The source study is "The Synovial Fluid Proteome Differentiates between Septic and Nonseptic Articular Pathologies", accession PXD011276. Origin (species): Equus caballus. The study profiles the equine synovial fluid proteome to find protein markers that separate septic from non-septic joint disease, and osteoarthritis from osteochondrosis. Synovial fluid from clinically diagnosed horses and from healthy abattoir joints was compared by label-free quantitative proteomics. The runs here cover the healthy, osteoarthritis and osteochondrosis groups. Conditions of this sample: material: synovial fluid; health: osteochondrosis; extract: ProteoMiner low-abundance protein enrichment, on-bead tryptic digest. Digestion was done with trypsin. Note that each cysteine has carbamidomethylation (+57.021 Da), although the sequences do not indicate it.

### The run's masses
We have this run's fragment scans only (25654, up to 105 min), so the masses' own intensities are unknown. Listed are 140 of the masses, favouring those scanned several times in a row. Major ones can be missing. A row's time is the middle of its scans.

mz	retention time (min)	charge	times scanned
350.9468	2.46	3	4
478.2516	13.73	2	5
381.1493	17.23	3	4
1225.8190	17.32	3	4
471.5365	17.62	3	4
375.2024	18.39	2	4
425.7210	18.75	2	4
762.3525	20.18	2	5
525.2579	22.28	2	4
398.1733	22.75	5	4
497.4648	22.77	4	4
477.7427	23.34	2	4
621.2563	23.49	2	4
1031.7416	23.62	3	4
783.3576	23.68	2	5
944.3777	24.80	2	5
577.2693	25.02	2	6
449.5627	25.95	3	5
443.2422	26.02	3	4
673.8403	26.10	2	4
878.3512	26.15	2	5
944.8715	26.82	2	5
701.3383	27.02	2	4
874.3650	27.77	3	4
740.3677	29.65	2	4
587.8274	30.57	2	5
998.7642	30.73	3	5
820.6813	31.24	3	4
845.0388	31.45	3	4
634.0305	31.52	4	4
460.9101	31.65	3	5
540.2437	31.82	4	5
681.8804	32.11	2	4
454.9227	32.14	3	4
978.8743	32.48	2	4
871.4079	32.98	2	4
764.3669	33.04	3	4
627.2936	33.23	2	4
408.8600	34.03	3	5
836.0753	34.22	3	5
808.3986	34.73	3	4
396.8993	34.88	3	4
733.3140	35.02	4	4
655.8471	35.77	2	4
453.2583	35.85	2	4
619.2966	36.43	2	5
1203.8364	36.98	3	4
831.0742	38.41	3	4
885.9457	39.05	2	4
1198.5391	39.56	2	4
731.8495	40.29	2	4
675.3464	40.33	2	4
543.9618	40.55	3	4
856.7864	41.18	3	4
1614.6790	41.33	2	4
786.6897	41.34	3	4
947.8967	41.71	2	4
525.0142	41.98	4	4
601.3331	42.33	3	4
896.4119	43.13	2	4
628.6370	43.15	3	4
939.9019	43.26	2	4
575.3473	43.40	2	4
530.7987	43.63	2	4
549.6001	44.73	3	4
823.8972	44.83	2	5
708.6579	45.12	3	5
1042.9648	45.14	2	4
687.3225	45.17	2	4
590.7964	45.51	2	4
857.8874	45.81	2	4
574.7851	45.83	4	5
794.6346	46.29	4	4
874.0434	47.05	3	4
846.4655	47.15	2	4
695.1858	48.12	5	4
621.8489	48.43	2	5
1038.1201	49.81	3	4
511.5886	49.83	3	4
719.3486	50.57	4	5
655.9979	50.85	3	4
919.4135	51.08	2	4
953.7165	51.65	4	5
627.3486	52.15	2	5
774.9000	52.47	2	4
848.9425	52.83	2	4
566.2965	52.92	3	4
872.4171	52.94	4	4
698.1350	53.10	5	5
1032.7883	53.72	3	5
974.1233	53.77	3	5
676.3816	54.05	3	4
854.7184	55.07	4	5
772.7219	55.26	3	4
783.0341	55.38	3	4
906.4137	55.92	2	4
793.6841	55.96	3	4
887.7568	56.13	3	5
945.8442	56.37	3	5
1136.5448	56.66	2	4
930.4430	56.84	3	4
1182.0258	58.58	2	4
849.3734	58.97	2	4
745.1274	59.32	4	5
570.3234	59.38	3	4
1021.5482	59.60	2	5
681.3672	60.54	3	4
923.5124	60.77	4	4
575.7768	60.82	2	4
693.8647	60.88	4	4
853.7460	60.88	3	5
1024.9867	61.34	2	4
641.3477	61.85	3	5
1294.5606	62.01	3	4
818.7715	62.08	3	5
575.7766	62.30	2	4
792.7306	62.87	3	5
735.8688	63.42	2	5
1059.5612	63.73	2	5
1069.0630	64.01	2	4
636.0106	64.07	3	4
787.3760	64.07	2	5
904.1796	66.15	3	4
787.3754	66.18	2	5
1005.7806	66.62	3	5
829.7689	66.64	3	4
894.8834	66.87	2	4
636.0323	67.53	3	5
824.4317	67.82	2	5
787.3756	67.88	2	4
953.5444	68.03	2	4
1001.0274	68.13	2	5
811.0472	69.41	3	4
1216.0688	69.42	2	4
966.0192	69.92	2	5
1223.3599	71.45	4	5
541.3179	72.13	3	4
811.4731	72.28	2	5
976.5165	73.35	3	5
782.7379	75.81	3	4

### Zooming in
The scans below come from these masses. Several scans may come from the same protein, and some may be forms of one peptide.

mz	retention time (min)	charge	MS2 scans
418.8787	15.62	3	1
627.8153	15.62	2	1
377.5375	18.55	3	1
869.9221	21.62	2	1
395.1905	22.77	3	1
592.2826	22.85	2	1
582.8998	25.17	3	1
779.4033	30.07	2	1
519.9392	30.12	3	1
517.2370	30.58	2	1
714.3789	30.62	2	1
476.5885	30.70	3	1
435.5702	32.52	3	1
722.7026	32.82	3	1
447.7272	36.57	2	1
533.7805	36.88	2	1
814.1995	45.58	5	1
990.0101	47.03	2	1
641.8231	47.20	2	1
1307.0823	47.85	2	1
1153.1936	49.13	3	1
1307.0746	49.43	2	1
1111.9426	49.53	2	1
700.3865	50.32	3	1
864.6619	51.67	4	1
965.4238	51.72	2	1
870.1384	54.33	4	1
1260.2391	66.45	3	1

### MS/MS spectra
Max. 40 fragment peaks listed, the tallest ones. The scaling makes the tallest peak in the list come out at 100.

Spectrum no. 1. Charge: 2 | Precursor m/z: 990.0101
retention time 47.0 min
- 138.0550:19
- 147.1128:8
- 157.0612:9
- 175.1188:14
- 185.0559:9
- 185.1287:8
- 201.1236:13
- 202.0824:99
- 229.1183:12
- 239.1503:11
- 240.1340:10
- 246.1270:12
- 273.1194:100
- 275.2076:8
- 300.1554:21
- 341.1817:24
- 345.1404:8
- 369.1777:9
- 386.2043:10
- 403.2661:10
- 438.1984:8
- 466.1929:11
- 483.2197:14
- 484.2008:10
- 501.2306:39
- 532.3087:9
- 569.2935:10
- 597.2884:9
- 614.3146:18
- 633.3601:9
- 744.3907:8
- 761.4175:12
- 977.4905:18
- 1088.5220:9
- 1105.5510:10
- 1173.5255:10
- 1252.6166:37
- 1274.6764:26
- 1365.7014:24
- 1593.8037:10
Peptide call: SNALDIIFQTDQTEQKK, probability 99%
From: Complement C1s subcomponent (C1S, A0A9L0SXE9)
Fragment annotation:
- 138.0550:19 unassigned
- 147.1128:8 y1
- 157.0612:9 unassigned
- 175.1188:14 unassigned
- 185.0559:9 b2-NH3
- 185.1287:8 int. AL
- 201.1236:13 int. LD-CO
- 202.0824:99 b2
- 229.1183:12 int. LD
- 239.1503:11 unassigned
- 240.1340:10 unassigned
- 246.1270:12 unassigned
- 273.1194:100 b3
- 275.2076:8 y2
- 300.1554:21 int. ALD
- 341.1817:24 unassigned
- 345.1404:8 int. QTD
- 369.1777:9 b4-NH3
- 386.2043:10 b4
- 403.2661:10 y3
- 438.1984:8 unassigned
- 466.1929:11 unassigned
- 483.2197:14 b5-H2O
- 484.2008:10 b5-NH3
- 501.2306:39 b5
- 532.3087:9 y4
- 569.2935:10 unassigned
- 597.2884:9 b6-NH3
- 614.3146:18 b6
- 633.3601:9 y5
- 744.3907:8 y6-NH3
- 761.4175:12 y6
- 977.4905:18 y8
- 1088.5220:9 y9-NH3
- 1105.5510:10 y9
- 1173.5255:10 unassigned
- 1252.6166:37 y10
- 1274.6764:26 unassigned
- 1365.7014:24 y11
- 1593.8037:10 y13

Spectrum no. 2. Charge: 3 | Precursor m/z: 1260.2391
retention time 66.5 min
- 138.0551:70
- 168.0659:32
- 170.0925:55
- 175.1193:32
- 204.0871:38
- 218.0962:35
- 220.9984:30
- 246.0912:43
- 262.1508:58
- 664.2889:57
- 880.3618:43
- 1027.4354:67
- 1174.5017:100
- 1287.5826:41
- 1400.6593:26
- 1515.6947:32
Peptide call: NMGEFCGTQRPTDLDISGNAVDLLFFTDESGESR, probability 90%
From: Complement C1r subcomponent (C1R, F6Z5L1)
Fragment annotation:
- 138.0551:70 unassigned
- 168.0659:32 unassigned
- 170.0925:55 unassigned
- 175.1193:32 y1
- 204.0871:38 unassigned
- 218.0962:35 a2
- 220.9984:30 unassigned
- 246.0912:43 b2
- 262.1508:58 y2
- 664.2889:57 y6
- 880.3618:43 y8
- 1027.4354:67 y9
- 1174.5017:100 y10
- 1287.5826:41 y11
- 1400.6593:26 y12
- 1515.6947:32 y13

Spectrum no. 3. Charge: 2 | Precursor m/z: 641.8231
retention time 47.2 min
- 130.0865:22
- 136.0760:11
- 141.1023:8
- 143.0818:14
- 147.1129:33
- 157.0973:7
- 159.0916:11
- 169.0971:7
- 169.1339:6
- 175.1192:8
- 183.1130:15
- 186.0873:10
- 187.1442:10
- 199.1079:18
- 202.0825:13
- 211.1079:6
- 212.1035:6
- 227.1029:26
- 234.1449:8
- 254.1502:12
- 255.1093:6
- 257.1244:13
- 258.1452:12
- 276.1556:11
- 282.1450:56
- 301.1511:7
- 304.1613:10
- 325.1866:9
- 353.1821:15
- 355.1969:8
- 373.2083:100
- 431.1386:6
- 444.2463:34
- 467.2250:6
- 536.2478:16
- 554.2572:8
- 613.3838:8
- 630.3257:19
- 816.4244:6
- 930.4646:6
Peptide call: [-17.0265]-QVAANSVWAPEK, probability 99%
From: Complement C1s subcomponent (C1S, A0A9L0SXE9)
Fragment annotation:
- 130.0865:22 y1-NH3
- 136.0760:11 unassigned
- 141.1023:8 int. AP-CO
- 143.0818:14 int. AA
- 147.1129:33 y1
- 157.0973:7 unassigned
- 159.0916:11 W immonium
- 169.0971:7 int. AP
- 169.1339:6 unassigned
- 175.1192:8 unassigned
- 183.1130:15 a2
- 186.0873:10 int. AN
- 187.1442:10 unassigned
- 199.1079:18 int. PE-CO
- 202.0825:13 int. NS
- 211.1079:6 b2
- 212.1035:6 unassigned
- 227.1029:26 int. PE
- 234.1449:8 unassigned
- 254.1502:12 a3
- 255.1093:6 unassigned
- 257.1244:13 int. AAN
- 258.1452:12 y2-H2O
- 276.1556:11 y2
- 282.1450:56 b3
- 301.1511:7 int. NSV
- 304.1613:10 unassigned
- 325.1866:9 a4
- 353.1821:15 b4
- 355.1969:8 y3-H2O
- 373.2083:100 y3
- 431.1386:6 unassigned
- 444.2463:34 y4
- 467.2250:6 b5
- 536.2478:16 b6-H2O
- 554.2572:8 b6
- 613.3838:8 unassigned
- 630.3257:19 y5
- 816.4244:6 y7
- 930.4646:6 y8

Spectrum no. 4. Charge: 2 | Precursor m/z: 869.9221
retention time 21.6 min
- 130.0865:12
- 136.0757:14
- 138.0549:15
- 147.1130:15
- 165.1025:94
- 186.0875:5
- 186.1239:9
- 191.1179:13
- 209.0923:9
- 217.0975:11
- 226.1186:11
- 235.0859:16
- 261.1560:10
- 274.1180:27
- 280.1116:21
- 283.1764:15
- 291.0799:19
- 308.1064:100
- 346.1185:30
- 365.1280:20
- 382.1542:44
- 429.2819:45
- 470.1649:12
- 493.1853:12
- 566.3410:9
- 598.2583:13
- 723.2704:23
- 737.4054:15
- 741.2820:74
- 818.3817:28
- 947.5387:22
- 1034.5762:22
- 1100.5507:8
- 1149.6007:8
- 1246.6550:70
Peptide call: FCGQPDSPLGNHPGKK, probability 99%
From: Complement C1r subcomponent (C1R, F6Z5L1)
Fragment annotation:
- 130.0865:12 y1-NH3
- 136.0757:14 unassigned
- 138.0549:15 unassigned
- 147.1130:15 y1
- 165.1025:94 unassigned
- 186.0875:5 int. GQ
- 186.1239:9 int. GK
- 191.1179:13 unassigned
- 209.0923:9 unassigned
- 217.0975:11 unassigned
- 226.1186:11 int. QP
- 235.0859:16 unassigned
- 261.1560:10 unassigned
- 274.1180:27 unassigned
- 280.1116:21 a2
- 283.1764:15 int. PGK
- 291.0799:19 unassigned
- 308.1064:100 b2
- 346.1185:30 int. CGQ
- 365.1280:20 b3
- 382.1542:44 unassigned
- 429.2819:45 y4
- 470.1649:12 unassigned
- 493.1853:12 b4
- 566.3410:9 y5
- 598.2583:13 unassigned
- 723.2704:23 unassigned
- 737.4054:15 y7
- 741.2820:74 unassigned
- 818.3817:28 unassigned
- 947.5387:22 y9
- 1034.5762:22 y10
- 1100.5507:8 unassigned
- 1149.6007:8 y11
- 1246.6550:70 y12

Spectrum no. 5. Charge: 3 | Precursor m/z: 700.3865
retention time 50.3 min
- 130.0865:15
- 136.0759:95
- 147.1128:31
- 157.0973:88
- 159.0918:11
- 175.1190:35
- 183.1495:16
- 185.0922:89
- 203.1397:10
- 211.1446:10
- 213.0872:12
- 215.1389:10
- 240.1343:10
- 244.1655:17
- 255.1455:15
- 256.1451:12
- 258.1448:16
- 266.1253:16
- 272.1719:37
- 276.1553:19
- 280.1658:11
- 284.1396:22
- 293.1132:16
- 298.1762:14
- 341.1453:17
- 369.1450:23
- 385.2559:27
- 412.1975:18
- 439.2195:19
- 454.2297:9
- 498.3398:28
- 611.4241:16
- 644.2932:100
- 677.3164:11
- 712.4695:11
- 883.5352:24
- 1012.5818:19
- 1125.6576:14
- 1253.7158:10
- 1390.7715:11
Peptide call: SPLPWQHQLEGNTLIIPR, probability 99%
From: Basement membrane-specific heparan sulfate proteoglycan core protein (HSPG2, F7DMY7)
Fragment annotation:
- 130.0865:15 unassigned
- 136.0759:95 unassigned
- 147.1128:31 unassigned
- 157.0973:88 a2
- 159.0918:11 W immonium
- 175.1190:35 y1
- 183.1495:16 int. PL-CO
- 185.0922:89 b2
- 203.1397:10 unassigned
- 211.1446:10 int. PL
- 213.0872:12 unassigned
- 215.1389:10 int. TL
- 240.1343:10 unassigned
- 244.1655:17 unassigned
- 255.1455:15 y2-NH3
- 256.1451:12 int. PW-CO
- 258.1448:16 unassigned
- 266.1253:16 int. QH
- 272.1719:37 y2
- 276.1553:19 unassigned
- 280.1658:11 b3-H2O
- 284.1396:22 int. PW
- 293.1132:16 unassigned
- 298.1762:14 b3
- 341.1453:17 unassigned
- 369.1450:23 unassigned
- 385.2559:27 y3
- 412.1975:18 int. PWQ
- 439.2195:19 unassigned
- 454.2297:9 unassigned
- 498.3398:28 y4
- 611.4241:16 y5
- 644.2932:100 unassigned
- 677.3164:11 int. PWQHQ
- 712.4695:11 y6
- 883.5352:24 y8
- 1012.5818:19 y9
- 1125.6576:14 y10
- 1253.7158:10 y11
- 1390.7715:11 y12

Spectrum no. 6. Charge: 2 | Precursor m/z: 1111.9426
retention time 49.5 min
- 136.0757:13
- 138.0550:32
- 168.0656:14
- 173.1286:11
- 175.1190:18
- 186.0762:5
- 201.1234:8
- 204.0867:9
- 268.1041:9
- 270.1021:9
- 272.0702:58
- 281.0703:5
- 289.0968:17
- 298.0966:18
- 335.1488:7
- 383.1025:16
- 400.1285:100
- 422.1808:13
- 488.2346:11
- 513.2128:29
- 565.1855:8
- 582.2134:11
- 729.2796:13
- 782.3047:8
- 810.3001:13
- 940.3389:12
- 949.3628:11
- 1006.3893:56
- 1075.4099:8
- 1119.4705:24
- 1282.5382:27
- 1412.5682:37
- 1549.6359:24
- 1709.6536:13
Peptide call: CQQLCHNYIGGYFCSCR, probability 90%
From: Complement C1r subcomponent (C1R, F6Z5L1)
Fragment annotation:
- 136.0757:13 Y immonium
- 138.0550:32 unassigned
- 168.0656:14 unassigned
- 173.1286:11 unassigned
- 175.1190:18 y1
- 186.0762:5 unassigned
- 201.1234:8 unassigned
- 204.0867:9 unassigned
- 268.1041:9 unassigned
- 270.1021:9 int. CH-CO
- 272.0702:58 b2-NH3
- 281.0703:5 unassigned
- 289.0968:17 b2
- 298.0966:18 int. CH
- 335.1488:7 y2
- 383.1025:16 unassigned
- 400.1285:100 b3-NH3
- 422.1808:13 y3
- 488.2346:11 unassigned
- 513.2128:29 b4-NH3
- 565.1855:8 y4-NH3
- 582.2134:11 y4
- 729.2796:13 y5
- 782.3047:8 unassigned
- 810.3001:13 b6-NH3
- 940.3389:12 unassigned
- 949.3628:11 y7
- 1006.3893:56 y8
- 1075.4099:8 unassigned
- 1119.4705:24 y9
- 1282.5382:27 y10
- 1412.5682:37 unassigned
- 1549.6359:24 unassigned
- 1709.6536:13 unassigned

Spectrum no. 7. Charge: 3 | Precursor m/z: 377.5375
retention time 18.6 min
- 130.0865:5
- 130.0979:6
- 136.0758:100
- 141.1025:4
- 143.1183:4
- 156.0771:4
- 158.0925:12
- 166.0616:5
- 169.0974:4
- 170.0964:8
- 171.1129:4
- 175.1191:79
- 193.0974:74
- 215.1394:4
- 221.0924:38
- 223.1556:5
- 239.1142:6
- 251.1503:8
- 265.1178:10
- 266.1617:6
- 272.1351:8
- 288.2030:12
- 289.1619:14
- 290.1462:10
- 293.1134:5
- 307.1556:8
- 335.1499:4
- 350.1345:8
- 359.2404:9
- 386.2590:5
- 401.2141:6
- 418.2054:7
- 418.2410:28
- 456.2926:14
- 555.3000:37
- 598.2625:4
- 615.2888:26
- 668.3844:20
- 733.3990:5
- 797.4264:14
Peptide call: LGYELHKDR, probability 99%
From: Complement C1r subcomponent (C1R, F6Z5L1)
Fragment annotation:
- 130.0865:5 unassigned
- 130.0979:6 unassigned
- 136.0758:100 Y immonium
- 141.1025:4 unassigned
- 143.1183:4 a2
- 156.0771:4 unassigned
- 158.0925:12 y1-NH3
- 166.0616:5 unassigned
- 169.0974:4 unassigned
- 170.0964:8 unassigned
- 171.1129:4 b2
- 175.1191:79 y1
- 193.0974:74 int. GY-CO
- 215.1394:4 unassigned
- 221.0924:38 int. GY
- 223.1556:5 int. LH-CO
- 239.1142:6 unassigned
- 251.1503:8 int. LH
- 265.1178:10 int. YE-CO
- 266.1617:6 int. HK
- 272.1351:8 y2-H2O
- 288.2030:12 unassigned
- 289.1619:14 unassigned
- 290.1462:10 y2
- 293.1134:5 int. YE
- 307.1556:8 unassigned
- 335.1499:4 unassigned
- 350.1345:8 int. GYE
- 359.2404:9 unassigned
- 386.2590:5 unassigned
- 401.2141:6 y3-NH3
- 418.2054:7 unassigned
- 418.2410:28 y3
- 456.2926:14 unassigned
- 555.3000:37 y4
- 598.2625:4 unassigned
- 615.2888:26 unassigned
- 668.3844:20 y5
- 733.3990:5 unassigned
- 797.4264:14 y6

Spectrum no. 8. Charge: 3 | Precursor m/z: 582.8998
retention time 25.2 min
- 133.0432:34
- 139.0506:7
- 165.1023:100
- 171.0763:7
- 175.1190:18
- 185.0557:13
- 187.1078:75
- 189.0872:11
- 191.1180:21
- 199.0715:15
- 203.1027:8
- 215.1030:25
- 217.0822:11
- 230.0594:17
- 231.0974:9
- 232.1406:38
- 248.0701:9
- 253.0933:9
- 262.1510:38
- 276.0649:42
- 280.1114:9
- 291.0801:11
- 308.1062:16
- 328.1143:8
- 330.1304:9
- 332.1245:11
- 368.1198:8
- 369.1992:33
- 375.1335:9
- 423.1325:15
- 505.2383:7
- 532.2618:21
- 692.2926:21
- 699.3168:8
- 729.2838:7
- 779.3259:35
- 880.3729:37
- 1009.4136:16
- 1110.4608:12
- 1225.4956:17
Peptide call: FCDVDTETSCYHGR, probability 75%
Fragment annotation:
- 133.0432:34 C(cam) immonium
- 139.0506:7 unassigned
- 165.1023:100 unassigned
- 171.0763:7 unassigned
- 175.1190:18 y1
- 185.0557:13 unassigned
- 187.1078:75 unassigned
- 189.0872:11 unassigned
- 191.1180:21 unassigned
- 199.0715:15 unassigned
- 203.1027:8 unassigned
- 215.1030:25 unassigned
- 217.0822:11 unassigned
- 230.0594:17 unassigned
- 231.0974:9 unassigned
- 232.1406:38 y2
- 248.0701:9 unassigned
- 253.0933:9 unassigned
- 262.1510:38 unassigned
- 276.0649:42 unassigned
- 280.1114:9 a2
- 291.0801:11 unassigned
- 308.1062:16 b2
- 328.1143:8 unassigned
- 330.1304:9 int. DVD
- 332.1245:11 unassigned
- 368.1198:8 unassigned
- 369.1992:33 y3
- 375.1335:9 int. CDV
- 423.1325:15 b3
- 505.2383:7 unassigned
- 532.2618:21 y4
- 692.2926:21 y5
- 699.3168:8 unassigned
- 729.2838:7 unassigned
- 779.3259:35 y6
- 880.3729:37 y7
- 1009.4136:16 y8
- 1110.4608:12 y9
- 1225.4956:17 y10

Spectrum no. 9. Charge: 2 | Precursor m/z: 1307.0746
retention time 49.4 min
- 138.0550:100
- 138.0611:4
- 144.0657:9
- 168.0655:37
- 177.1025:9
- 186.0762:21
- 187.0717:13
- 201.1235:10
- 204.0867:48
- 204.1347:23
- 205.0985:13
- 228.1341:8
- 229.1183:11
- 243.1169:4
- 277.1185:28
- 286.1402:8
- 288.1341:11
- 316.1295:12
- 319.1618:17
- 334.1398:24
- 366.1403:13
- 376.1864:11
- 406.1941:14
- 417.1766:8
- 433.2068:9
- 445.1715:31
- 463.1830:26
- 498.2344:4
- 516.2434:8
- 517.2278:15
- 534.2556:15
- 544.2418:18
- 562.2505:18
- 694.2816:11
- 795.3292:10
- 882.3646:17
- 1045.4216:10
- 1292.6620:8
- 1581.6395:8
Peptide call: EGFEVVQGSVSSTNFYSTCQSN[+0.9840]GK, probability 99%
From: Complement C1s subcomponent (C1S, A0A9L0SXE9)
Fragment annotation:
- 138.0550:100 unassigned
- 138.0611:4 unassigned
- 144.0657:9 unassigned
- 168.0655:37 unassigned
- 177.1025:9 int. GF-CO
- 186.0762:21 unassigned
- 187.0717:13 b2
- 201.1235:10 int. EV-CO
- 204.0867:48 unassigned
- 204.1347:23 y2
- 205.0985:13 int. GF
- 228.1341:8 int. VQ
- 229.1183:11 int. EV
- 243.1169:4 unassigned
- 277.1185:28 int. FE
- 286.1402:8 unassigned
- 288.1341:11 unassigned
- 316.1295:12 b3-H2O
- 319.1618:17 y3
- 334.1398:24 b3
- 366.1403:13 unassigned
- 376.1864:11 int. FEV
- 406.1941:14 y4
- 417.1766:8 unassigned
- 433.2068:9 int. GFEV
- 445.1715:31 b4-H2O
- 463.1830:26 b4
- 498.2344:4 unassigned
- 516.2434:8 y5-H2O
- 517.2278:15 y5-NH3
- 534.2556:15 y5
- 544.2418:18 b5-H2O
- 562.2505:18 b5
- 694.2816:11 y6
- 795.3292:10 y7
- 882.3646:17 y8
- 1045.4216:10 y9
- 1292.6620:8 unassigned
- 1581.6395:8 y14

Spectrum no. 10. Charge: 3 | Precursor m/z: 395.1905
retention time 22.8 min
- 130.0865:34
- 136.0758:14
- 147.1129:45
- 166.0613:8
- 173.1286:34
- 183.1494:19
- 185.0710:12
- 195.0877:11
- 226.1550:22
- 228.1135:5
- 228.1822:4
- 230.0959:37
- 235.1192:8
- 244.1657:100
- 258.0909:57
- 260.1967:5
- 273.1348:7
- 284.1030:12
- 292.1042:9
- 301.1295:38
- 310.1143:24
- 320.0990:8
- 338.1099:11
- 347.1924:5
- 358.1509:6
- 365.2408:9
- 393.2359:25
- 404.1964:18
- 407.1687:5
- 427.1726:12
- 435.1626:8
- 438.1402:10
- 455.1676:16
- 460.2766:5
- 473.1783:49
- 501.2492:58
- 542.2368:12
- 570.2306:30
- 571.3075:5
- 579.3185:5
Peptide call: YHGDPIPCPK, probability 99%
From: Complement C1s subcomponent (C1S, A0A9L0SXE9)
Fragment annotation:
- 130.0865:34 y1-NH3
- 136.0758:14 Y immonium
- 147.1129:45 y1
- 166.0613:8 unassigned
- 173.1286:34 unassigned
- 183.1494:19 unassigned
- 185.0710:12 unassigned
- 195.0877:11 int. HG
- 226.1550:22 y2-H2O
- 228.1135:5 unassigned
- 228.1822:4 unassigned
- 230.0959:37 int. PC-CO
- 235.1192:8 unassigned
- 244.1657:100 y2
- 258.0909:57 int. PC
- 260.1967:5 unassigned
- 273.1348:7 a2
- 284.1030:12 unassigned
- 292.1042:9 unassigned
- 301.1295:38 b2
- 310.1143:24 int. HGD
- 320.0990:8 unassigned
- 338.1099:11 unassigned
- 347.1924:5 unassigned
- 358.1509:6 b3
- 365.2408:9 unassigned
- 393.2359:25 unassigned
- 404.1964:18 y3
- 407.1687:5 int. HGDP
- 427.1726:12 unassigned
- 435.1626:8 unassigned
- 438.1402:10 unassigned
- 455.1676:16 b4-H2O
- 460.2766:5 unassigned
- 473.1783:49 b4
- 501.2492:58 y4
- 542.2368:12 a5
- 570.2306:30 b5
- 571.3075:5 unassigned
- 579.3185:5 unassigned

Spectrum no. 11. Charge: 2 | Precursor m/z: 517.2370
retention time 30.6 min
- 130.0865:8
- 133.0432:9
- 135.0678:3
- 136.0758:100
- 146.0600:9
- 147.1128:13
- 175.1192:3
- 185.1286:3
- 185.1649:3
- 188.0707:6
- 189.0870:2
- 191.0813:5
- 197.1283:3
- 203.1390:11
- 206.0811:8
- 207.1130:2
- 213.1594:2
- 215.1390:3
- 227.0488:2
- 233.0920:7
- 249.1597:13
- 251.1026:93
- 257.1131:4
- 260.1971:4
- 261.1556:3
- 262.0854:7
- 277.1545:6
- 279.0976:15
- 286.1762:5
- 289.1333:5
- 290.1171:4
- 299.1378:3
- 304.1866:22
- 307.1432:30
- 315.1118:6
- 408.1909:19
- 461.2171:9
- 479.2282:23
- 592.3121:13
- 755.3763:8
Peptide call: DYYIATCK, probability 99%
From: Complement C1r subcomponent (C1R, F6Z5L1)
Fragment annotation:
- 130.0865:8 y1-NH3
- 133.0432:9 C(cam) immonium
- 135.0678:3 unassigned
- 136.0758:100 Y immonium
- 146.0600:9 unassigned
- 147.1128:13 y1
- 175.1192:3 unassigned
- 185.1286:3 int. IA
- 185.1649:3 unassigned
- 188.0707:6 unassigned
- 189.0870:2 unassigned
- 191.0813:5 unassigned
- 197.1283:3 unassigned
- 203.1390:11 unassigned
- 206.0811:8 unassigned
- 207.1130:2 unassigned
- 213.1594:2 unassigned
- 215.1390:3 unassigned
- 227.0488:2 unassigned
- 233.0920:7 unassigned
- 249.1597:13 int. YI-CO
- 251.1026:93 a2
- 257.1131:4 unassigned
- 260.1971:4 unassigned
- 261.1556:3 unassigned
- 262.0854:7 int. TC
- 277.1545:6 int. YI
- 279.0976:15 b2
- 286.1762:5 int. IAT
- 289.1333:5 y2-H2O
- 290.1171:4 y2-NH3
- 299.1378:3 unassigned
- 304.1866:22 unassigned
- 307.1432:30 y2
- 315.1118:6 unassigned
- 408.1909:19 y3
- 461.2171:9 y4-H2O
- 479.2282:23 y4
- 592.3121:13 y5
- 755.3763:8 y6

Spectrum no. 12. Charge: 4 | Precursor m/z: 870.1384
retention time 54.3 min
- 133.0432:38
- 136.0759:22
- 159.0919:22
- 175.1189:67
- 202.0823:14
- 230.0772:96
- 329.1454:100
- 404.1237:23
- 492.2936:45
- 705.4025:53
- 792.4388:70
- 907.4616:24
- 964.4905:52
Peptide call: NDVFSQNMFCAGDPSLKQDACQGDSGGVFAVR, probability 90%
From: Complement C1r subcomponent (C1R, F6Z5L1)
Fragment annotation:
- 133.0432:38 C(cam) immonium
- 136.0759:22 unassigned
- 159.0919:22 unassigned
- 175.1189:67 y1
- 202.0823:14 a2
- 230.0772:96 b2
- 329.1454:100 b3
- 404.1237:23 int. CAGD
- 492.2936:45 y4
- 705.4025:53 y7
- 792.4388:70 y8
- 907.4616:24 y9
- 964.4905:52 y10

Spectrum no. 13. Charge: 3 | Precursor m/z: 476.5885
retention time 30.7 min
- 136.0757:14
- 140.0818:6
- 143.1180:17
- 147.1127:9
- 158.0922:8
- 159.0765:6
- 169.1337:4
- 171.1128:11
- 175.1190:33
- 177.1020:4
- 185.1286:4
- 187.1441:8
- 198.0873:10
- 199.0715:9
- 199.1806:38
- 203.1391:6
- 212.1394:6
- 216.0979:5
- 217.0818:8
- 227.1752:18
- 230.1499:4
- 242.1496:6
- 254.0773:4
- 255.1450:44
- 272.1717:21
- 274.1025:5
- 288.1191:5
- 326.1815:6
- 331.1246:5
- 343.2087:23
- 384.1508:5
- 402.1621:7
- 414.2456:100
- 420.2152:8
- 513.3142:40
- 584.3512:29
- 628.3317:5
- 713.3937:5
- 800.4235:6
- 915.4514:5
Peptide call: ILAGSADSEAVAAPR, probability 99%
From: Proprotein convertase subtilisin/kexin type 1 inhibitor (PCSK1N, A0A3Q2HJY4)
Fragment annotation:
- 136.0757:14 unassigned
- 140.0818:6 unassigned
- 143.1180:17 int. AV-CO
- 147.1127:9 unassigned
- 158.0922:8 y1-NH3
- 159.0765:6 int. SA
- 169.1337:4 unassigned
- 171.1128:11 int. AV
- 175.1190:33 y1
- 177.1020:4 unassigned
- 185.1286:4 int. LA
- 187.1441:8 unassigned
- 198.0873:10 int. AGS-H2O
- 199.0715:9 int. SE-H2O
- 199.1806:38 a2
- 203.1391:6 unassigned
- 212.1394:6 unassigned
- 216.0979:5 int. AGS
- 217.0818:8 int. SE
- 227.1752:18 b2
- 230.1499:4 unassigned
- 242.1496:6 int. LAG
- 254.0773:4 unassigned
- 255.1450:44 y2-NH3
- 272.1717:21 y2
- 274.1025:5 int. SAD
- 288.1191:5 int. SEA
- 326.1815:6 y3-NH3
- 331.1246:5 int. GSAD
- 343.2087:23 y3
- 384.1508:5 unassigned
- 402.1621:7 unassigned
- 414.2456:100 y4
- 420.2152:8 unassigned
- 513.3142:40 y5
- 584.3512:29 y6
- 628.3317:5 b7
- 713.3937:5 y7
- 800.4235:6 y8
- 915.4514:5 unassigned

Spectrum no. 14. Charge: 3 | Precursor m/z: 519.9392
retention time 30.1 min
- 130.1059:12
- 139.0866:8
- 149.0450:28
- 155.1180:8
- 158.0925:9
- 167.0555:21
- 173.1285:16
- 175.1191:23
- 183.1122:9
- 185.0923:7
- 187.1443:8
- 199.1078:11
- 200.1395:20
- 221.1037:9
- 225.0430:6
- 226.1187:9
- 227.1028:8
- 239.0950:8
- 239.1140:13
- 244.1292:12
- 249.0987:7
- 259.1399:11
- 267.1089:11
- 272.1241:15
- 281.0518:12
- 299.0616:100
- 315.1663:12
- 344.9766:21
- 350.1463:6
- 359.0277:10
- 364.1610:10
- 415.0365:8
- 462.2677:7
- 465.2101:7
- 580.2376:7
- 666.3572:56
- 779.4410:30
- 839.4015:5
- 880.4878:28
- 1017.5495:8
Peptide call: AKDPEHTLFGSVTR, probability 99%
From: Complement C1s subcomponent (C1S, A0A9L0SXE9)
Fragment annotation:
- 130.1059:12 unassigned
- 139.0866:8 unassigned
- 149.0450:28 unassigned
- 155.1180:8 unassigned
- 158.0925:9 y1-NH3
- 167.0555:21 unassigned
- 173.1285:16 unassigned
- 175.1191:23 y1
- 183.1122:9 b2-NH3
- 185.0923:7 unassigned
- 187.1443:8 unassigned
- 199.1078:11 unassigned
- 200.1395:20 b2
- 221.1037:9 unassigned
- 225.0430:6 unassigned
- 226.1187:9 int. GSV-H2O
- 227.1028:8 unassigned
- 239.0950:8 unassigned
- 239.1140:13 unassigned
- 244.1292:12 int. GSV
- 249.0987:7 unassigned
- 259.1399:11 y2-NH3
- 267.1089:11 unassigned
- 272.1241:15 unassigned
- 281.0518:12 unassigned
- 299.0616:100 unassigned
- 315.1663:12 b3
- 344.9766:21 unassigned
- 350.1463:6 unassigned
- 359.0277:10 unassigned
- 364.1610:10 int. PEH
- 415.0365:8 unassigned
- 462.2677:7 y4
- 465.2101:7 int. PEHT
- 580.2376:7 unassigned
- 666.3572:56 y6
- 779.4410:30 y7
- 839.4015:5 unassigned
- 880.4878:28 y8
- 1017.5495:8 y9

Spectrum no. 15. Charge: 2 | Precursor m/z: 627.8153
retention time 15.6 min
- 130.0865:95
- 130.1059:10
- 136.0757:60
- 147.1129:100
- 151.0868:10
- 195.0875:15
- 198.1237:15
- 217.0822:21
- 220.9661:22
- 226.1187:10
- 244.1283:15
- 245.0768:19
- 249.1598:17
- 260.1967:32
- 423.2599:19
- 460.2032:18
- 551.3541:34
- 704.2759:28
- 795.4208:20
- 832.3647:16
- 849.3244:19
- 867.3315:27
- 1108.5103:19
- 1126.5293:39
Peptide call: KSEDEDKYLK, probability 99%
From: Secreted phosphoprotein 1 (SPP1, F7AYC1)
Fragment annotation:
- 130.0865:95 y1-NH3
- 130.1059:10 unassigned
- 136.0757:60 Y immonium
- 147.1129:100 y1
- 151.0868:10 unassigned
- 195.0875:15 unassigned
- 198.1237:15 b2-H2O
- 217.0822:21 int. SE
- 220.9661:22 unassigned
- 226.1187:10 unassigned
- 244.1283:15 int. DK
- 245.0768:19 int. ED
- 249.1598:17 unassigned
- 260.1967:32 y2
- 423.2599:19 y3
- 460.2032:18 b4
- 551.3541:34 y4
- 704.2759:28 b6
- 795.4208:20 y6
- 832.3647:16 b7
- 849.3244:19 unassigned
- 867.3315:27 unassigned
- 1108.5103:19 b9
- 1126.5293:39 y9

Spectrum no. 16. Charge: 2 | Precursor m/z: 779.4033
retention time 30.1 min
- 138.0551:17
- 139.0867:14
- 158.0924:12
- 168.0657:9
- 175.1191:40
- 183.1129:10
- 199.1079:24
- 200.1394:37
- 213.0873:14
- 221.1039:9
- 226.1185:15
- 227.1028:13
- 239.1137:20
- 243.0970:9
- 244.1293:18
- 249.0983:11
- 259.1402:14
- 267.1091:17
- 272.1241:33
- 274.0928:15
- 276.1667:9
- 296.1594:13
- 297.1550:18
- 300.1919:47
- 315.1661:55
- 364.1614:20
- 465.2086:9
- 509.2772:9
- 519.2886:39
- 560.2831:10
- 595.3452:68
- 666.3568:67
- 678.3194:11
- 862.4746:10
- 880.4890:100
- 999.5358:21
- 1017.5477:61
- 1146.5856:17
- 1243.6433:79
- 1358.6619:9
Same neutral mass as scan 14, at another charge and at about the same time. Shared peaks include that scan's b2, b3, y1, y6, y8 and y9.
Peptide call: AKDPEHTLFGSVTR, probability 99%
From: Complement C1s subcomponent (C1S, A0A9L0SXE9)
Fragment annotation:
- 138.0551:17 unassigned
- 139.0867:14 unassigned
- 158.0924:12 y1-NH3
- 168.0657:9 unassigned
- 175.1191:40 y1
- 183.1129:10 b2-NH3
- 199.1079:24 int. PE-CO
- 200.1394:37 b2
- 213.0873:14 int. DP
- 221.1039:9 int. HT-H2O
- 226.1185:15 unassigned
- 227.1028:13 int. PE
- 239.1137:20 int. HT
- 243.0970:9 unassigned
- 244.1293:18 int. KD
- 249.0983:11 int. EH-H2O
- 259.1402:14 y2-NH3
- 267.1091:17 int. EH
- 272.1241:33 unassigned
- 274.0928:15 unassigned
- 276.1667:9 y2
- 296.1594:13 unassigned
- 297.1550:18 b3-H2O
- 300.1919:47 unassigned
- 315.1661:55 b3
- 364.1614:20 int. PEH
- 465.2086:9 int. PEHT
- 509.2772:9 y9^2
- 519.2886:39 y5
- 560.2831:10 unassigned
- 595.3452:68 unassigned
- 666.3568:67 y6
- 678.3194:11 b6
- 862.4746:10 y8-H2O
- 880.4890:100 y8
- 999.5358:21 y9-H2O
- 1017.5477:61 y9
- 1146.5856:17 y10
- 1243.6433:79 y11
- 1358.6619:9 y12

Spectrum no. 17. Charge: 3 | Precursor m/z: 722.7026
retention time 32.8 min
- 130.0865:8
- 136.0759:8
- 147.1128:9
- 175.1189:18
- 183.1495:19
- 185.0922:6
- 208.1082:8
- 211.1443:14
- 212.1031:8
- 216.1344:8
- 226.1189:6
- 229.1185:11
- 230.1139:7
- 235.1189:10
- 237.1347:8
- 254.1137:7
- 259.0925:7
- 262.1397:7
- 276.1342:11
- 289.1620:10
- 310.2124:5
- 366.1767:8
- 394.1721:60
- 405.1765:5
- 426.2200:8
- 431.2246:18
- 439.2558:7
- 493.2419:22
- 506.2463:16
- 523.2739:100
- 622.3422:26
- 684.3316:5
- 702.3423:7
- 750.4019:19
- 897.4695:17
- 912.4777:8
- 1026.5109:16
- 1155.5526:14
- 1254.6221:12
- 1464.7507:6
Peptide call: TSKNPSSPIVEEFQVPHNR, probability 99%
From: Complement C1s subcomponent (C1S, A0A9L0SXE9)
Fragment annotation:
- 130.0865:8 unassigned
- 136.0759:8 unassigned
- 147.1128:9 unassigned
- 175.1189:18 y1
- 183.1495:19 int. PI-CO
- 185.0922:6 int. PS
- 208.1082:8 unassigned
- 211.1443:14 int. PI
- 212.1031:8 int. NP
- 216.1344:8 int. SK
- 226.1189:6 unassigned
- 229.1185:11 int. VE
- 230.1139:7 unassigned
- 235.1189:10 int. PH
- 237.1347:8 unassigned
- 254.1137:7 unassigned
- 259.0925:7 int. EE
- 262.1397:7 y4^2
- 276.1342:11 int. FQ
- 289.1620:10 y2
- 310.2124:5 int. PIV
- 366.1767:8 unassigned
- 394.1721:60 unassigned
- 405.1765:5 int. EFQ
- 426.2200:8 y3
- 431.2246:18 b4
- 439.2558:7 int. PIVE
- 493.2419:22 unassigned
- 506.2463:16 y4-NH3
- 523.2739:100 y4
- 622.3422:26 y5
- 684.3316:5 b7-H2O
- 702.3423:7 b7
- 750.4019:19 y6
- 897.4695:17 y7
- 912.4777:8 b9
- 1026.5109:16 y8
- 1155.5526:14 y9
- 1254.6221:12 y10
- 1464.7507:6 y12

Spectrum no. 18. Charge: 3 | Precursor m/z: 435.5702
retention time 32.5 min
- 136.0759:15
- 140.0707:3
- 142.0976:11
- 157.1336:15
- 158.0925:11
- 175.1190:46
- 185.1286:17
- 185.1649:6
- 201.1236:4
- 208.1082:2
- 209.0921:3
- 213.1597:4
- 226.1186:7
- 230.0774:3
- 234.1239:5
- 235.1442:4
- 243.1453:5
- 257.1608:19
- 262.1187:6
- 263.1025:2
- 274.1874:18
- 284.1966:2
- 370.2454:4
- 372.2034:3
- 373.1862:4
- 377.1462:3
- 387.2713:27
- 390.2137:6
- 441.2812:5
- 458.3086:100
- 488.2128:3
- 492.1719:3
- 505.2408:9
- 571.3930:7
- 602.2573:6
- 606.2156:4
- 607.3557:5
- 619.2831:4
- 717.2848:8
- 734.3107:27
Peptide call: KNFDNDIALVR, probability 99%
From: Complement C1s subcomponent (C1S, A0A9L0SXE9)
Fragment annotation:
- 136.0759:15 unassigned
- 140.0707:3 unassigned
- 142.0976:11 unassigned
- 157.1336:15 int. IA-CO
- 158.0925:11 y1-NH3
- 175.1190:46 y1
- 185.1286:17 int. IA
- 185.1649:6 int. LV-CO
- 201.1236:4 unassigned
- 208.1082:2 unassigned
- 209.0921:3 unassigned
- 213.1597:4 int. LV
- 226.1186:7 b2-NH3
- 230.0774:3 int. DN
- 234.1239:5 int. NF-CO
- 235.1442:4 unassigned
- 243.1453:5 b2
- 257.1608:19 y2-NH3
- 262.1187:6 int. NF
- 263.1025:2 int. FD
- 274.1874:18 y2
- 284.1966:2 int. ALV
- 370.2454:4 y3-NH3
- 372.2034:3 b3-H2O
- 373.1862:4 b3-NH3
- 377.1462:3 int. NFD
- 387.2713:27 y3
- 390.2137:6 b3
- 441.2812:5 y4-NH3
- 458.3086:100 y4
- 488.2128:3 b4-NH3
- 492.1719:3 int. FDND
- 505.2408:9 b4
- 571.3930:7 y5
- 602.2573:6 b5-NH3
- 606.2156:4 unassigned
- 607.3557:5 unassigned
- 619.2831:4 b5
- 717.2848:8 b6-NH3
- 734.3107:27 b6

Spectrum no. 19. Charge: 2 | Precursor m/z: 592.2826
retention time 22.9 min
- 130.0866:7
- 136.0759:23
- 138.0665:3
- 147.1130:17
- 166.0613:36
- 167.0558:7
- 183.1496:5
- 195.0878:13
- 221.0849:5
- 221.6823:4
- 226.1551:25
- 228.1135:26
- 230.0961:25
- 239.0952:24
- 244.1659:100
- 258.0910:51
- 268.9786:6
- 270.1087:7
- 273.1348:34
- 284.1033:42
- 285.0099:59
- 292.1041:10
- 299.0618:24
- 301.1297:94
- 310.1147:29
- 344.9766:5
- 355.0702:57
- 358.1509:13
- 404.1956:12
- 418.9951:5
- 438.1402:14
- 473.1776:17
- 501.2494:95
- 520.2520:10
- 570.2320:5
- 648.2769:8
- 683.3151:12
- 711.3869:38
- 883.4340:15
Same neutral mass as scan 10, at another charge and at about the same time. Recurring here: that scan's b2, b3, b4, b5, y1, y2, y3 and y4.
Peptide call: YHGDPIPCPK, probability 99%
From: Complement C1s subcomponent (C1S, A0A9L0SXE9)
Fragment annotation:
- 130.0866:7 y1-NH3
- 136.0759:23 Y immonium
- 138.0665:3 unassigned
- 147.1130:17 y1
- 166.0613:36 unassigned
- 167.0558:7 unassigned
- 183.1496:5 unassigned
- 195.0878:13 int. HG
- 221.0849:5 unassigned
- 221.6823:4 unassigned
- 226.1551:25 y2-H2O
- 228.1135:26 unassigned
- 230.0961:25 int. PC-CO
- 239.0952:24 unassigned
- 244.1659:100 y2
- 258.0910:51 int. PC
- 268.9786:6 unassigned
- 270.1087:7 int. GDP
- 273.1348:34 a2
- 284.1033:42 unassigned
- 285.0099:59 unassigned
- 292.1041:10 unassigned
- 299.0618:24 unassigned
- 301.1297:94 b2
- 310.1147:29 int. HGD
- 344.9766:5 unassigned
- 355.0702:57 unassigned
- 358.1509:13 b3
- 404.1956:12 y3
- 418.9951:5 unassigned
- 438.1402:14 unassigned
- 473.1776:17 b4
- 501.2494:95 y4
- 520.2520:10 unassigned
- 570.2320:5 b5
- 648.2769:8 unassigned
- 683.3151:12 b6
- 711.3869:38 y6
- 883.4340:15 y8

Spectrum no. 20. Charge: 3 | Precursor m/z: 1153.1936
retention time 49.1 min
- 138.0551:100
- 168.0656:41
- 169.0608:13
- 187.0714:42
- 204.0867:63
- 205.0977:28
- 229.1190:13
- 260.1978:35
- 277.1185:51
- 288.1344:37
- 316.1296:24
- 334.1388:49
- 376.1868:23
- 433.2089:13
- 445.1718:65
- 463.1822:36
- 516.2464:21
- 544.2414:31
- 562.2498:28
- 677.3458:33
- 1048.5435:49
Peptide call: EGFEVVQGSVSSTNFYSTCQSNGKWSNSELK at M+1, probability 35%; or EGFEVVQGSVSSTNFYSTCQSN[+0.9840]GKWSNSELK, probability 20%
From: Complement C1s subcomponent (C1S, A0A9L0SXE9), if the peptide is right
Fragment annotation under the best match:
- 138.0551:100 unassigned
- 168.0656:41 unassigned
- 169.0608:13 b2-H2O
- 187.0714:42 b2
- 204.0867:63 unassigned
- 205.0977:28 int. GF
- 229.1190:13 int. EV
- 260.1978:35 y2
- 277.1185:51 int. FE
- 288.1344:37 unassigned
- 316.1296:24 b3-H2O
- 334.1388:49 b3
- 376.1868:23 int. FEV
- 433.2089:13 int. GFEV
- 445.1718:65 b4-H2O
- 463.1822:36 b4
- 516.2464:21 unassigned
- 544.2414:31 b5-H2O
- 562.2498:28 b5
- 677.3458:33 y6
- 1048.5435:49 y9

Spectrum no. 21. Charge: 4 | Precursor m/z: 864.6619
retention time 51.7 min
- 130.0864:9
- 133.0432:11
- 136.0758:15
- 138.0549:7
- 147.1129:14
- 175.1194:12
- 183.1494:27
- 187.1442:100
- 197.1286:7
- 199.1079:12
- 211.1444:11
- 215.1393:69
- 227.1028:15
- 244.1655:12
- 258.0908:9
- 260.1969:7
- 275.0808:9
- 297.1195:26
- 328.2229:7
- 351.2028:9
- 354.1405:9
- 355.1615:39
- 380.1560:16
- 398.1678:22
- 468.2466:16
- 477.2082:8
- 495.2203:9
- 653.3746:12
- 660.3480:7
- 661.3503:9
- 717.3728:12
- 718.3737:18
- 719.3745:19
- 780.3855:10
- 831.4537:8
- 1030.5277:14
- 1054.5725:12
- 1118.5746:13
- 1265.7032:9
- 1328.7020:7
Peptide call: TILPEQICNAEEDDDSTLEHLHLENNYIK at M+2, probability 60%
From: Extracellular matrix protein 2 (ECM2, A0A9L0T2T3), if the peptide is right
Fragment annotation:
- 130.0864:9 y1-NH3
- 133.0432:11 C(cam) immonium
- 136.0758:15 Y immonium
- 138.0549:7 unassigned
- 147.1129:14 y1
- 175.1194:12 unassigned
- 183.1494:27 unassigned
- 187.1442:100 a2
- 197.1286:7 b2-H2O
- 199.1079:12 unassigned
- 211.1444:11 unassigned
- 215.1393:69 b2
- 227.1028:15 unassigned
- 244.1655:12 unassigned
- 258.0908:9 unassigned
- 260.1969:7 y2
- 275.0808:9 unassigned
- 297.1195:26 unassigned
- 328.2229:7 b3
- 351.2028:9 unassigned
- 354.1405:9 unassigned
- 355.1615:39 int. PEQ
- 380.1560:16 unassigned
- 398.1678:22 unassigned
- 468.2466:16 int. LPEQ
- 477.2082:8 unassigned
- 495.2203:9 unassigned
- 653.3746:12 unassigned
- 660.3480:7 unassigned
- 661.3503:9 unassigned
- 717.3728:12 unassigned
- 718.3737:18 unassigned
- 719.3745:19 unassigned
- 780.3855:10 y6
- 831.4537:8 unassigned
- 1030.5277:14 y8
- 1054.5725:12 unassigned
- 1118.5746:13 unassigned
- 1265.7032:9 unassigned
- 1328.7020:7 unassigned

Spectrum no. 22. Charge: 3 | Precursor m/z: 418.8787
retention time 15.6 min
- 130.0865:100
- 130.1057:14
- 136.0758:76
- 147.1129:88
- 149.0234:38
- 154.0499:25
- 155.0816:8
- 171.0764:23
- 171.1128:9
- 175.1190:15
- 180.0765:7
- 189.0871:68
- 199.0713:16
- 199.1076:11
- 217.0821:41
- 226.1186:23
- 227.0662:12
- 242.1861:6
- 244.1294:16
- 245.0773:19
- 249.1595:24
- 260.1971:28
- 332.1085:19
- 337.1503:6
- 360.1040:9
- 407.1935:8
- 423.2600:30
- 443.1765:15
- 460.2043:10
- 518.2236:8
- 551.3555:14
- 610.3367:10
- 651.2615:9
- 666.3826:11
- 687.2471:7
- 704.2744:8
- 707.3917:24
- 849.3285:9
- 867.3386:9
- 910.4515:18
The same neutral mass as scan 15, at another charge and at about the same time. The peaks in common include that scan's b4, b6, y1, y2, y3 and y4.
Peptide call: KSEDEDKYLK, probability 99%
From: Secreted phosphoprotein 1 (SPP1, F7AYC1)
Fragment annotation:
- 130.0865:100 y1-NH3
- 130.1057:14 unassigned
- 136.0758:76 Y immonium
- 147.1129:88 y1
- 149.0234:38 unassigned
- 154.0499:25 unassigned
- 155.0816:8 unassigned
- 171.0764:23 unassigned
- 171.1128:9 unassigned
- 175.1190:15 unassigned
- 180.0765:7 unassigned
- 189.0871:68 int. SE-CO
- 199.0713:16 int. SE-H2O
- 199.1076:11 b2-NH3
- 217.0821:41 int. SE
- 226.1186:23 unassigned
- 227.0662:12 int. ED-H2O
- 242.1861:6 y2-H2O
- 244.1294:16 int. DK
- 245.0773:19 int. ED
- 249.1595:24 unassigned
- 260.1971:28 y2
- 332.1085:19 int. SED
- 337.1503:6 unassigned
- 360.1040:9 int. DED
- 407.1935:8 int. DKY
- 423.2600:30 y3
- 443.1765:15 b4-NH3
- 460.2043:10 b4
- 518.2236:8 unassigned
- 551.3555:14 y4
- 610.3367:10 unassigned
- 651.2615:9 unassigned
- 666.3826:11 y5
- 687.2471:7 b6-NH3
- 704.2744:8 b6
- 707.3917:24 unassigned
- 849.3285:9 unassigned
- 867.3386:9 unassigned
- 910.4515:18 y7

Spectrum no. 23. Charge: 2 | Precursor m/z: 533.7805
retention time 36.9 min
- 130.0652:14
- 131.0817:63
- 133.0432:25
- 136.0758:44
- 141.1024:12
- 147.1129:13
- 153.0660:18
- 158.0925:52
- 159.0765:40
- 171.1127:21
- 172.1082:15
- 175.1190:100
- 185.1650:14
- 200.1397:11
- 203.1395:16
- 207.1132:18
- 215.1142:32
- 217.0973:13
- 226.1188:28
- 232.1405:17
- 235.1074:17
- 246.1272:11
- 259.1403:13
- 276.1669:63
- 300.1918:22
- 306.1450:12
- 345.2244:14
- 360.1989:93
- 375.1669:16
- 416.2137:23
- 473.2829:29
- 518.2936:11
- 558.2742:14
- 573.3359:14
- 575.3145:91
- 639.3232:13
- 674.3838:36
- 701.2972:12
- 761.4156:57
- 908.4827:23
Peptide call: SAFSVGLETR, probability 99%
From: Adiponectin D (ADID, A0A9R1SF53)
Fragment annotation:
- 130.0652:14 unassigned
- 131.0817:63 a2
- 133.0432:25 unassigned
- 136.0758:44 unassigned
- 141.1024:12 unassigned
- 147.1129:13 unassigned
- 153.0660:18 unassigned
- 158.0925:52 y1-NH3
- 159.0765:40 b2
- 171.1127:21 int. GL
- 172.1082:15 unassigned
- 175.1190:100 y1
- 185.1650:14 unassigned
- 200.1397:11 unassigned
- 203.1395:16 unassigned
- 207.1132:18 int. FS-CO
- 215.1142:32 unassigned
- 217.0973:13 int. FS-H2O
- 226.1188:28 unassigned
- 232.1405:17 unassigned
- 235.1074:17 int. FS
- 246.1272:11 unassigned
- 259.1403:13 y2-NH3
- 276.1669:63 y2
- 300.1918:22 unassigned
- 306.1450:12 b3
- 345.2244:14 unassigned
- 360.1989:93 unassigned
- 375.1669:16 b4-H2O
- 416.2137:23 unassigned
- 473.2829:29 unassigned
- 518.2936:11 y4
- 558.2742:14 unassigned
- 573.3359:14 unassigned
- 575.3145:91 y5
- 639.3232:13 unassigned
- 674.3838:36 y6
- 701.2972:12 unassigned
- 761.4156:57 y7
- 908.4827:23 y8

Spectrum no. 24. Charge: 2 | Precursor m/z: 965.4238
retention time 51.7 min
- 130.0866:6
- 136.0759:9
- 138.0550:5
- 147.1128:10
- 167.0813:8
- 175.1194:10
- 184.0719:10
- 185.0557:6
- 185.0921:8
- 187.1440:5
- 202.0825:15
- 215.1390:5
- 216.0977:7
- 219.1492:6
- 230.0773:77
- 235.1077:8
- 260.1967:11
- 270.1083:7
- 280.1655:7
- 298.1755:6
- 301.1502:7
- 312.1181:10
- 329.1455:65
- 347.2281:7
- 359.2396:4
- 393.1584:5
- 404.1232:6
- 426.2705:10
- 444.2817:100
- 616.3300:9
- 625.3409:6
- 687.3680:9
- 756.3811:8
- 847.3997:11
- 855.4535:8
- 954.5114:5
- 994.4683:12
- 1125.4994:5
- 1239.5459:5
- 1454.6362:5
Peptide call: NDVFSQNMFCAGDPSLK, probability 99%
From: Complement C1r subcomponent (C1R, F6Z5L1)
Fragment annotation:
- 130.0866:6 y1-NH3
- 136.0759:9 unassigned
- 138.0550:5 unassigned
- 147.1128:10 y1
- 167.0813:8 int. PS-H2O
- 175.1194:10 unassigned
- 184.0719:10 unassigned
- 185.0557:6 unassigned
- 185.0921:8 int. PS
- 187.1440:5 unassigned
- 202.0825:15 a2
- 215.1390:5 unassigned
- 216.0977:7 int. SQ
- 219.1492:6 unassigned
- 230.0773:77 b2
- 235.1077:8 int. FS
- 260.1967:11 y2
- 270.1083:7 int. GDP
- 280.1655:7 int. PSL-H2O
- 298.1755:6 int. PSL
- 301.1502:7 a3
- 312.1181:10 b3-NH3
- 329.1455:65 b3
- 347.2281:7 y3
- 359.2396:4 unassigned
- 393.1584:5 int. NMF
- 404.1232:6 int. CAGD
- 426.2705:10 y4-H2O
- 444.2817:100 y4
- 616.3300:9 y6
- 625.3409:6 unassigned
- 687.3680:9 y7
- 756.3811:8 unassigned
- 847.3997:11 y8
- 855.4535:8 unassigned
- 954.5114:5 unassigned
- 994.4683:12 y9
- 1125.4994:5 y10
- 1239.5459:5 y11
- 1454.6362:5 y13

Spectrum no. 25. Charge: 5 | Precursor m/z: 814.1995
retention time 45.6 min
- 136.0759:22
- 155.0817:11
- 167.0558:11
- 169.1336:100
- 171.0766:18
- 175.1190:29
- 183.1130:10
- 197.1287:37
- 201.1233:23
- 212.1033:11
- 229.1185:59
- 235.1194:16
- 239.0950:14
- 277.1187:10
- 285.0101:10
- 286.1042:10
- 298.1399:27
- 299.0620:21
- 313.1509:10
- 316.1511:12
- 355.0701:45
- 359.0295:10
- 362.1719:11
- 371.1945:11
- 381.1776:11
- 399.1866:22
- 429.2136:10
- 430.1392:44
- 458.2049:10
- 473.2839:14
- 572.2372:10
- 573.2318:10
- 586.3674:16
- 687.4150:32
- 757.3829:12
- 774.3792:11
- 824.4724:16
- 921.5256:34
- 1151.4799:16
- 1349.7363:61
Peptide call: IDSTPVPGGTYNALCIKDEEKPCGDPPSFPHTILQGR, probability 90%
From: Sushi domain containing 5 (SUSD5, F7BXE4)
Fragment annotation:
- 136.0759:22 Y immonium
- 155.0817:11 int. PG
- 167.0558:11 unassigned
- 169.1336:100 int. PV-CO
- 171.0766:18 unassigned
- 175.1190:29 y1
- 183.1130:10 unassigned
- 197.1287:37 int. PV
- 201.1233:23 a2
- 212.1033:11 int. PGG
- 229.1185:59 b2
- 235.1194:16 int. PH
- 239.0950:14 unassigned
- 277.1187:10 unassigned
- 285.0101:10 unassigned
- 286.1042:10 unassigned
- 298.1399:27 b3-H2O
- 299.0620:21 unassigned
- 313.1509:10 int. PGGT
- 316.1511:12 b3
- 355.0701:45 unassigned
- 359.0295:10 unassigned
- 362.1719:11 unassigned
- 371.1945:11 unassigned
- 381.1776:11 unassigned
- 399.1866:22 b4-H2O
- 429.2136:10 int. PPSF
- 430.1392:44 int. PCGD
- 458.2049:10 unassigned
- 473.2839:14 y4
- 572.2372:10 unassigned
- 573.2318:10 unassigned
- 586.3674:16 y5
- 687.4150:32 y6
- 757.3829:12 unassigned
- 774.3792:11 unassigned
- 824.4724:16 y7
- 921.5256:34 y8
- 1151.4799:16 unassigned
- 1349.7363:61 y12

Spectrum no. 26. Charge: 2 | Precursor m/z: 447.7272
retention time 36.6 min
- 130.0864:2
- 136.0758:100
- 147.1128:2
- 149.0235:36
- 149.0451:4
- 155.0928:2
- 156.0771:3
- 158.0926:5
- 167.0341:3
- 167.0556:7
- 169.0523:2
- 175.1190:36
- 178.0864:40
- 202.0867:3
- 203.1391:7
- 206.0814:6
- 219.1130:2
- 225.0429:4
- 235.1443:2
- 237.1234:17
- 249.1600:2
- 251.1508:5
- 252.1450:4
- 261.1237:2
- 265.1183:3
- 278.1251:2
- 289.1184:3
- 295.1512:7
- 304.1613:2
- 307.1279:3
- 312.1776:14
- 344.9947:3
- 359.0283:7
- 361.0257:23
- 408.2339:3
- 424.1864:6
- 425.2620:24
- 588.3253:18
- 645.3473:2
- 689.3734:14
Peptide call: unknown

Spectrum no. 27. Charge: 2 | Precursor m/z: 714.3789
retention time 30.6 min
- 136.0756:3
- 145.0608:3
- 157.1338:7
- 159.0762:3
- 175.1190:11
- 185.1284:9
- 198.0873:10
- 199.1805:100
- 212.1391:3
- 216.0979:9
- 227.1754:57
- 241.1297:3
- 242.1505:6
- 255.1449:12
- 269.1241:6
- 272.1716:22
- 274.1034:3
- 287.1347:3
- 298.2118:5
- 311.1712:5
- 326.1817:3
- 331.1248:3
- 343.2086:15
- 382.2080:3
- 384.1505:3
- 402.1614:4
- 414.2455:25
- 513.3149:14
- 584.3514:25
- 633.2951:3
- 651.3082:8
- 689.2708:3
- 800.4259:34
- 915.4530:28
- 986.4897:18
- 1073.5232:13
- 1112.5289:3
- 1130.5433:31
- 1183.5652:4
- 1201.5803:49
The same neutral mass as scan 13, at another charge and at about the same time. Shared peaks include scan 13's b2, y1, y2, y3, y4, y5, y6 and y8.
Peptide call: ILAGSADSEAVAAPR, probability 99%
From: Proprotein convertase subtilisin/kexin type 1 inhibitor (PCSK1N, A0A3Q2HJY4)
Fragment annotation:
- 136.0756:3 unassigned
- 145.0608:3 int. GS
- 157.1338:7 int. LA-CO
- 159.0762:3 int. SA
- 175.1190:11 y1
- 185.1284:9 int. LA
- 198.0873:10 int. AGS-H2O
- 199.1805:100 a2
- 212.1391:3 unassigned
- 216.0979:9 int. AGS
- 227.1754:57 b2
- 241.1297:3 unassigned
- 242.1505:6 int. LAG
- 255.1449:12 y2-NH3
- 269.1241:6 unassigned
- 272.1716:22 y2
- 274.1034:3 int. SAD
- 287.1347:3 int. AGSA
- 298.2118:5 b3
- 311.1712:5 unassigned
- 326.1817:3 y3-NH3
- 331.1248:3 int. GSAD
- 343.2086:15 y3
- 382.2080:3 unassigned
- 384.1505:3 unassigned
- 402.1614:4 unassigned
- 414.2455:25 y4
- 513.3149:14 y5
- 584.3514:25 y6
- 633.2951:3 unassigned
- 651.3082:8 unassigned
- 689.2708:3 unassigned
- 800.4259:34 y8
- 915.4530:28 unassigned
- 986.4897:18 y10
- 1073.5232:13 y11
- 1112.5289:3 y12-H2O
- 1130.5433:31 y12
- 1183.5652:4 y13-H2O
- 1201.5803:49 y13

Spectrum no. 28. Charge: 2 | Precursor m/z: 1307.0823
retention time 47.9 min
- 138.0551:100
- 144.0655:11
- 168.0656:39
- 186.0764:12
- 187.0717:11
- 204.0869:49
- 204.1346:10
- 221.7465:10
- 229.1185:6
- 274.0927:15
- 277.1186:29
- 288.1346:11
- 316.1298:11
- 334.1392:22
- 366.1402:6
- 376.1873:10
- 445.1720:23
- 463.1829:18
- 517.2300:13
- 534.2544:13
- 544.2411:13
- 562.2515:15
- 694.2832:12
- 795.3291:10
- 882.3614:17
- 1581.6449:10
The same precursor as scan 9, but 2 min earlier. The peaks in common include that scan's b4, b5, y2, y5, y6, y7, y8 and y14.
Peptide call: EGFEVVQGSVSSTNFYSTCQSN[+0.9840]GK, probability 85%
From: Complement C1s subcomponent (C1S, A0A9L0SXE9)
Fragment annotation:
- 138.0551:100 unassigned
- 144.0655:11 unassigned
- 168.0656:39 unassigned
- 186.0764:12 unassigned
- 187.0717:11 b2
- 204.0869:49 unassigned
- 204.1346:10 y2
- 221.7465:10 unassigned
- 229.1185:6 int. EV
- 274.0927:15 unassigned
- 277.1186:29 int. FE
- 288.1346:11 unassigned
- 316.1298:11 b3-H2O
- 334.1392:22 b3
- 366.1402:6 unassigned
- 376.1873:10 int. FEV
- 445.1720:23 b4-H2O
- 463.1829:18 b4
- 517.2300:13 y5-NH3
- 534.2544:13 y5
- 544.2411:13 b5-H2O
- 562.2515:15 b5
- 694.2832:12 y6
- 795.3291:10 y7
- 882.3614:17 y8
- 1581.6449:10 y14

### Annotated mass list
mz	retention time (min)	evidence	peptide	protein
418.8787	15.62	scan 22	KSEDEDKYLK	SPP1
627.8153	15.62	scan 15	KSEDEDKYLK	SPP1
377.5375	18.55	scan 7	LGYELHKDR	C1R
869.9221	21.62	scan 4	FCGQPDSPLGNHPGKK	C1R
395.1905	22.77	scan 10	YHGDPIPCPK	C1S
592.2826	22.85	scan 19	YHGDPIPCPK	C1S
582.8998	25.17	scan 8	FCDVDTETSCYHGR (uncertain)	-
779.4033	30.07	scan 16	AKDPEHTLFGSVTR	C1S
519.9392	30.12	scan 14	AKDPEHTLFGSVTR	C1S
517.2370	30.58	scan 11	DYYIATCK	C1R
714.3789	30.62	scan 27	ILAGSADSEAVAAPR	PCSK1N
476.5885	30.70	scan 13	ILAGSADSEAVAAPR	PCSK1N
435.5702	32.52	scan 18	KNFDNDIALVR	C1S
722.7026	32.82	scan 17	TSKNPSSPIVEEFQVPHNR	C1S
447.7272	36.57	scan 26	unassigned	-
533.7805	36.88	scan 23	SAFSVGLETR	ADID
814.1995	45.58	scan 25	IDSTPVPGGTYNALCIKDEEKPCGDPPSFPHTILQGR	SUSD5
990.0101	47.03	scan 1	SNALDIIFQTDQTEQKK	C1S
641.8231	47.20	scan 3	[-17.0265]-QVAANSVWAPEK	C1S
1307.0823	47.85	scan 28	EGFEVVQGSVSSTNFYSTCQSN[+0.9840]GK	C1S
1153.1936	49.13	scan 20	EGFEVVQGSVSSTNFYSTCQSNGKWSNSELK at M+1 (only a guess)	C1S, if the peptide is right
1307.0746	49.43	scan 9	EGFEVVQGSVSSTNFYSTCQSN[+0.9840]GK	C1S
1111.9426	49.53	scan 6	CQQLCHNYIGGYFCSCR	C1R
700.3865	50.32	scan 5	SPLPWQHQLEGNTLIIPR	HSPG2
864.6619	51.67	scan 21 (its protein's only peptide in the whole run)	TILPEQICNAEEDDDSTLEHLHLENNYIK at M+2 (uncertain)	ECM2, if the peptide is right (rests on one peptide)
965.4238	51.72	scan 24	NDVFSQNMFCAGDPSLK	C1R
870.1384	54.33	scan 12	NDVFSQNMFCAGDPSLKQDACQGDSGGVFAVR	C1R
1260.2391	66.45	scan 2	NMGEFCGTQRPTDLDISGNAVDLLFFTDESGESR	C1R

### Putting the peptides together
- Scans 1, 3, 9, 10, 14, 16, 17, 18, 19 and 28: 7 peptides of Complement C1s subcomponent (C1S, A0A9L0SXE9). These scans cover residues 108-126, 286-302, 308-329, 344-367, 391-404 and 545-555 of its 710 residues. Scan 20 may belong here too.
- Scans 2, 4, 6, 7, 11, 12 and 24: 7 peptides of Complement C1r subcomponent (C1R, F6Z5L1). These scans cover residues 89-104, 162-187, 264-297, 333-340 and 631-662 of its 706 residues.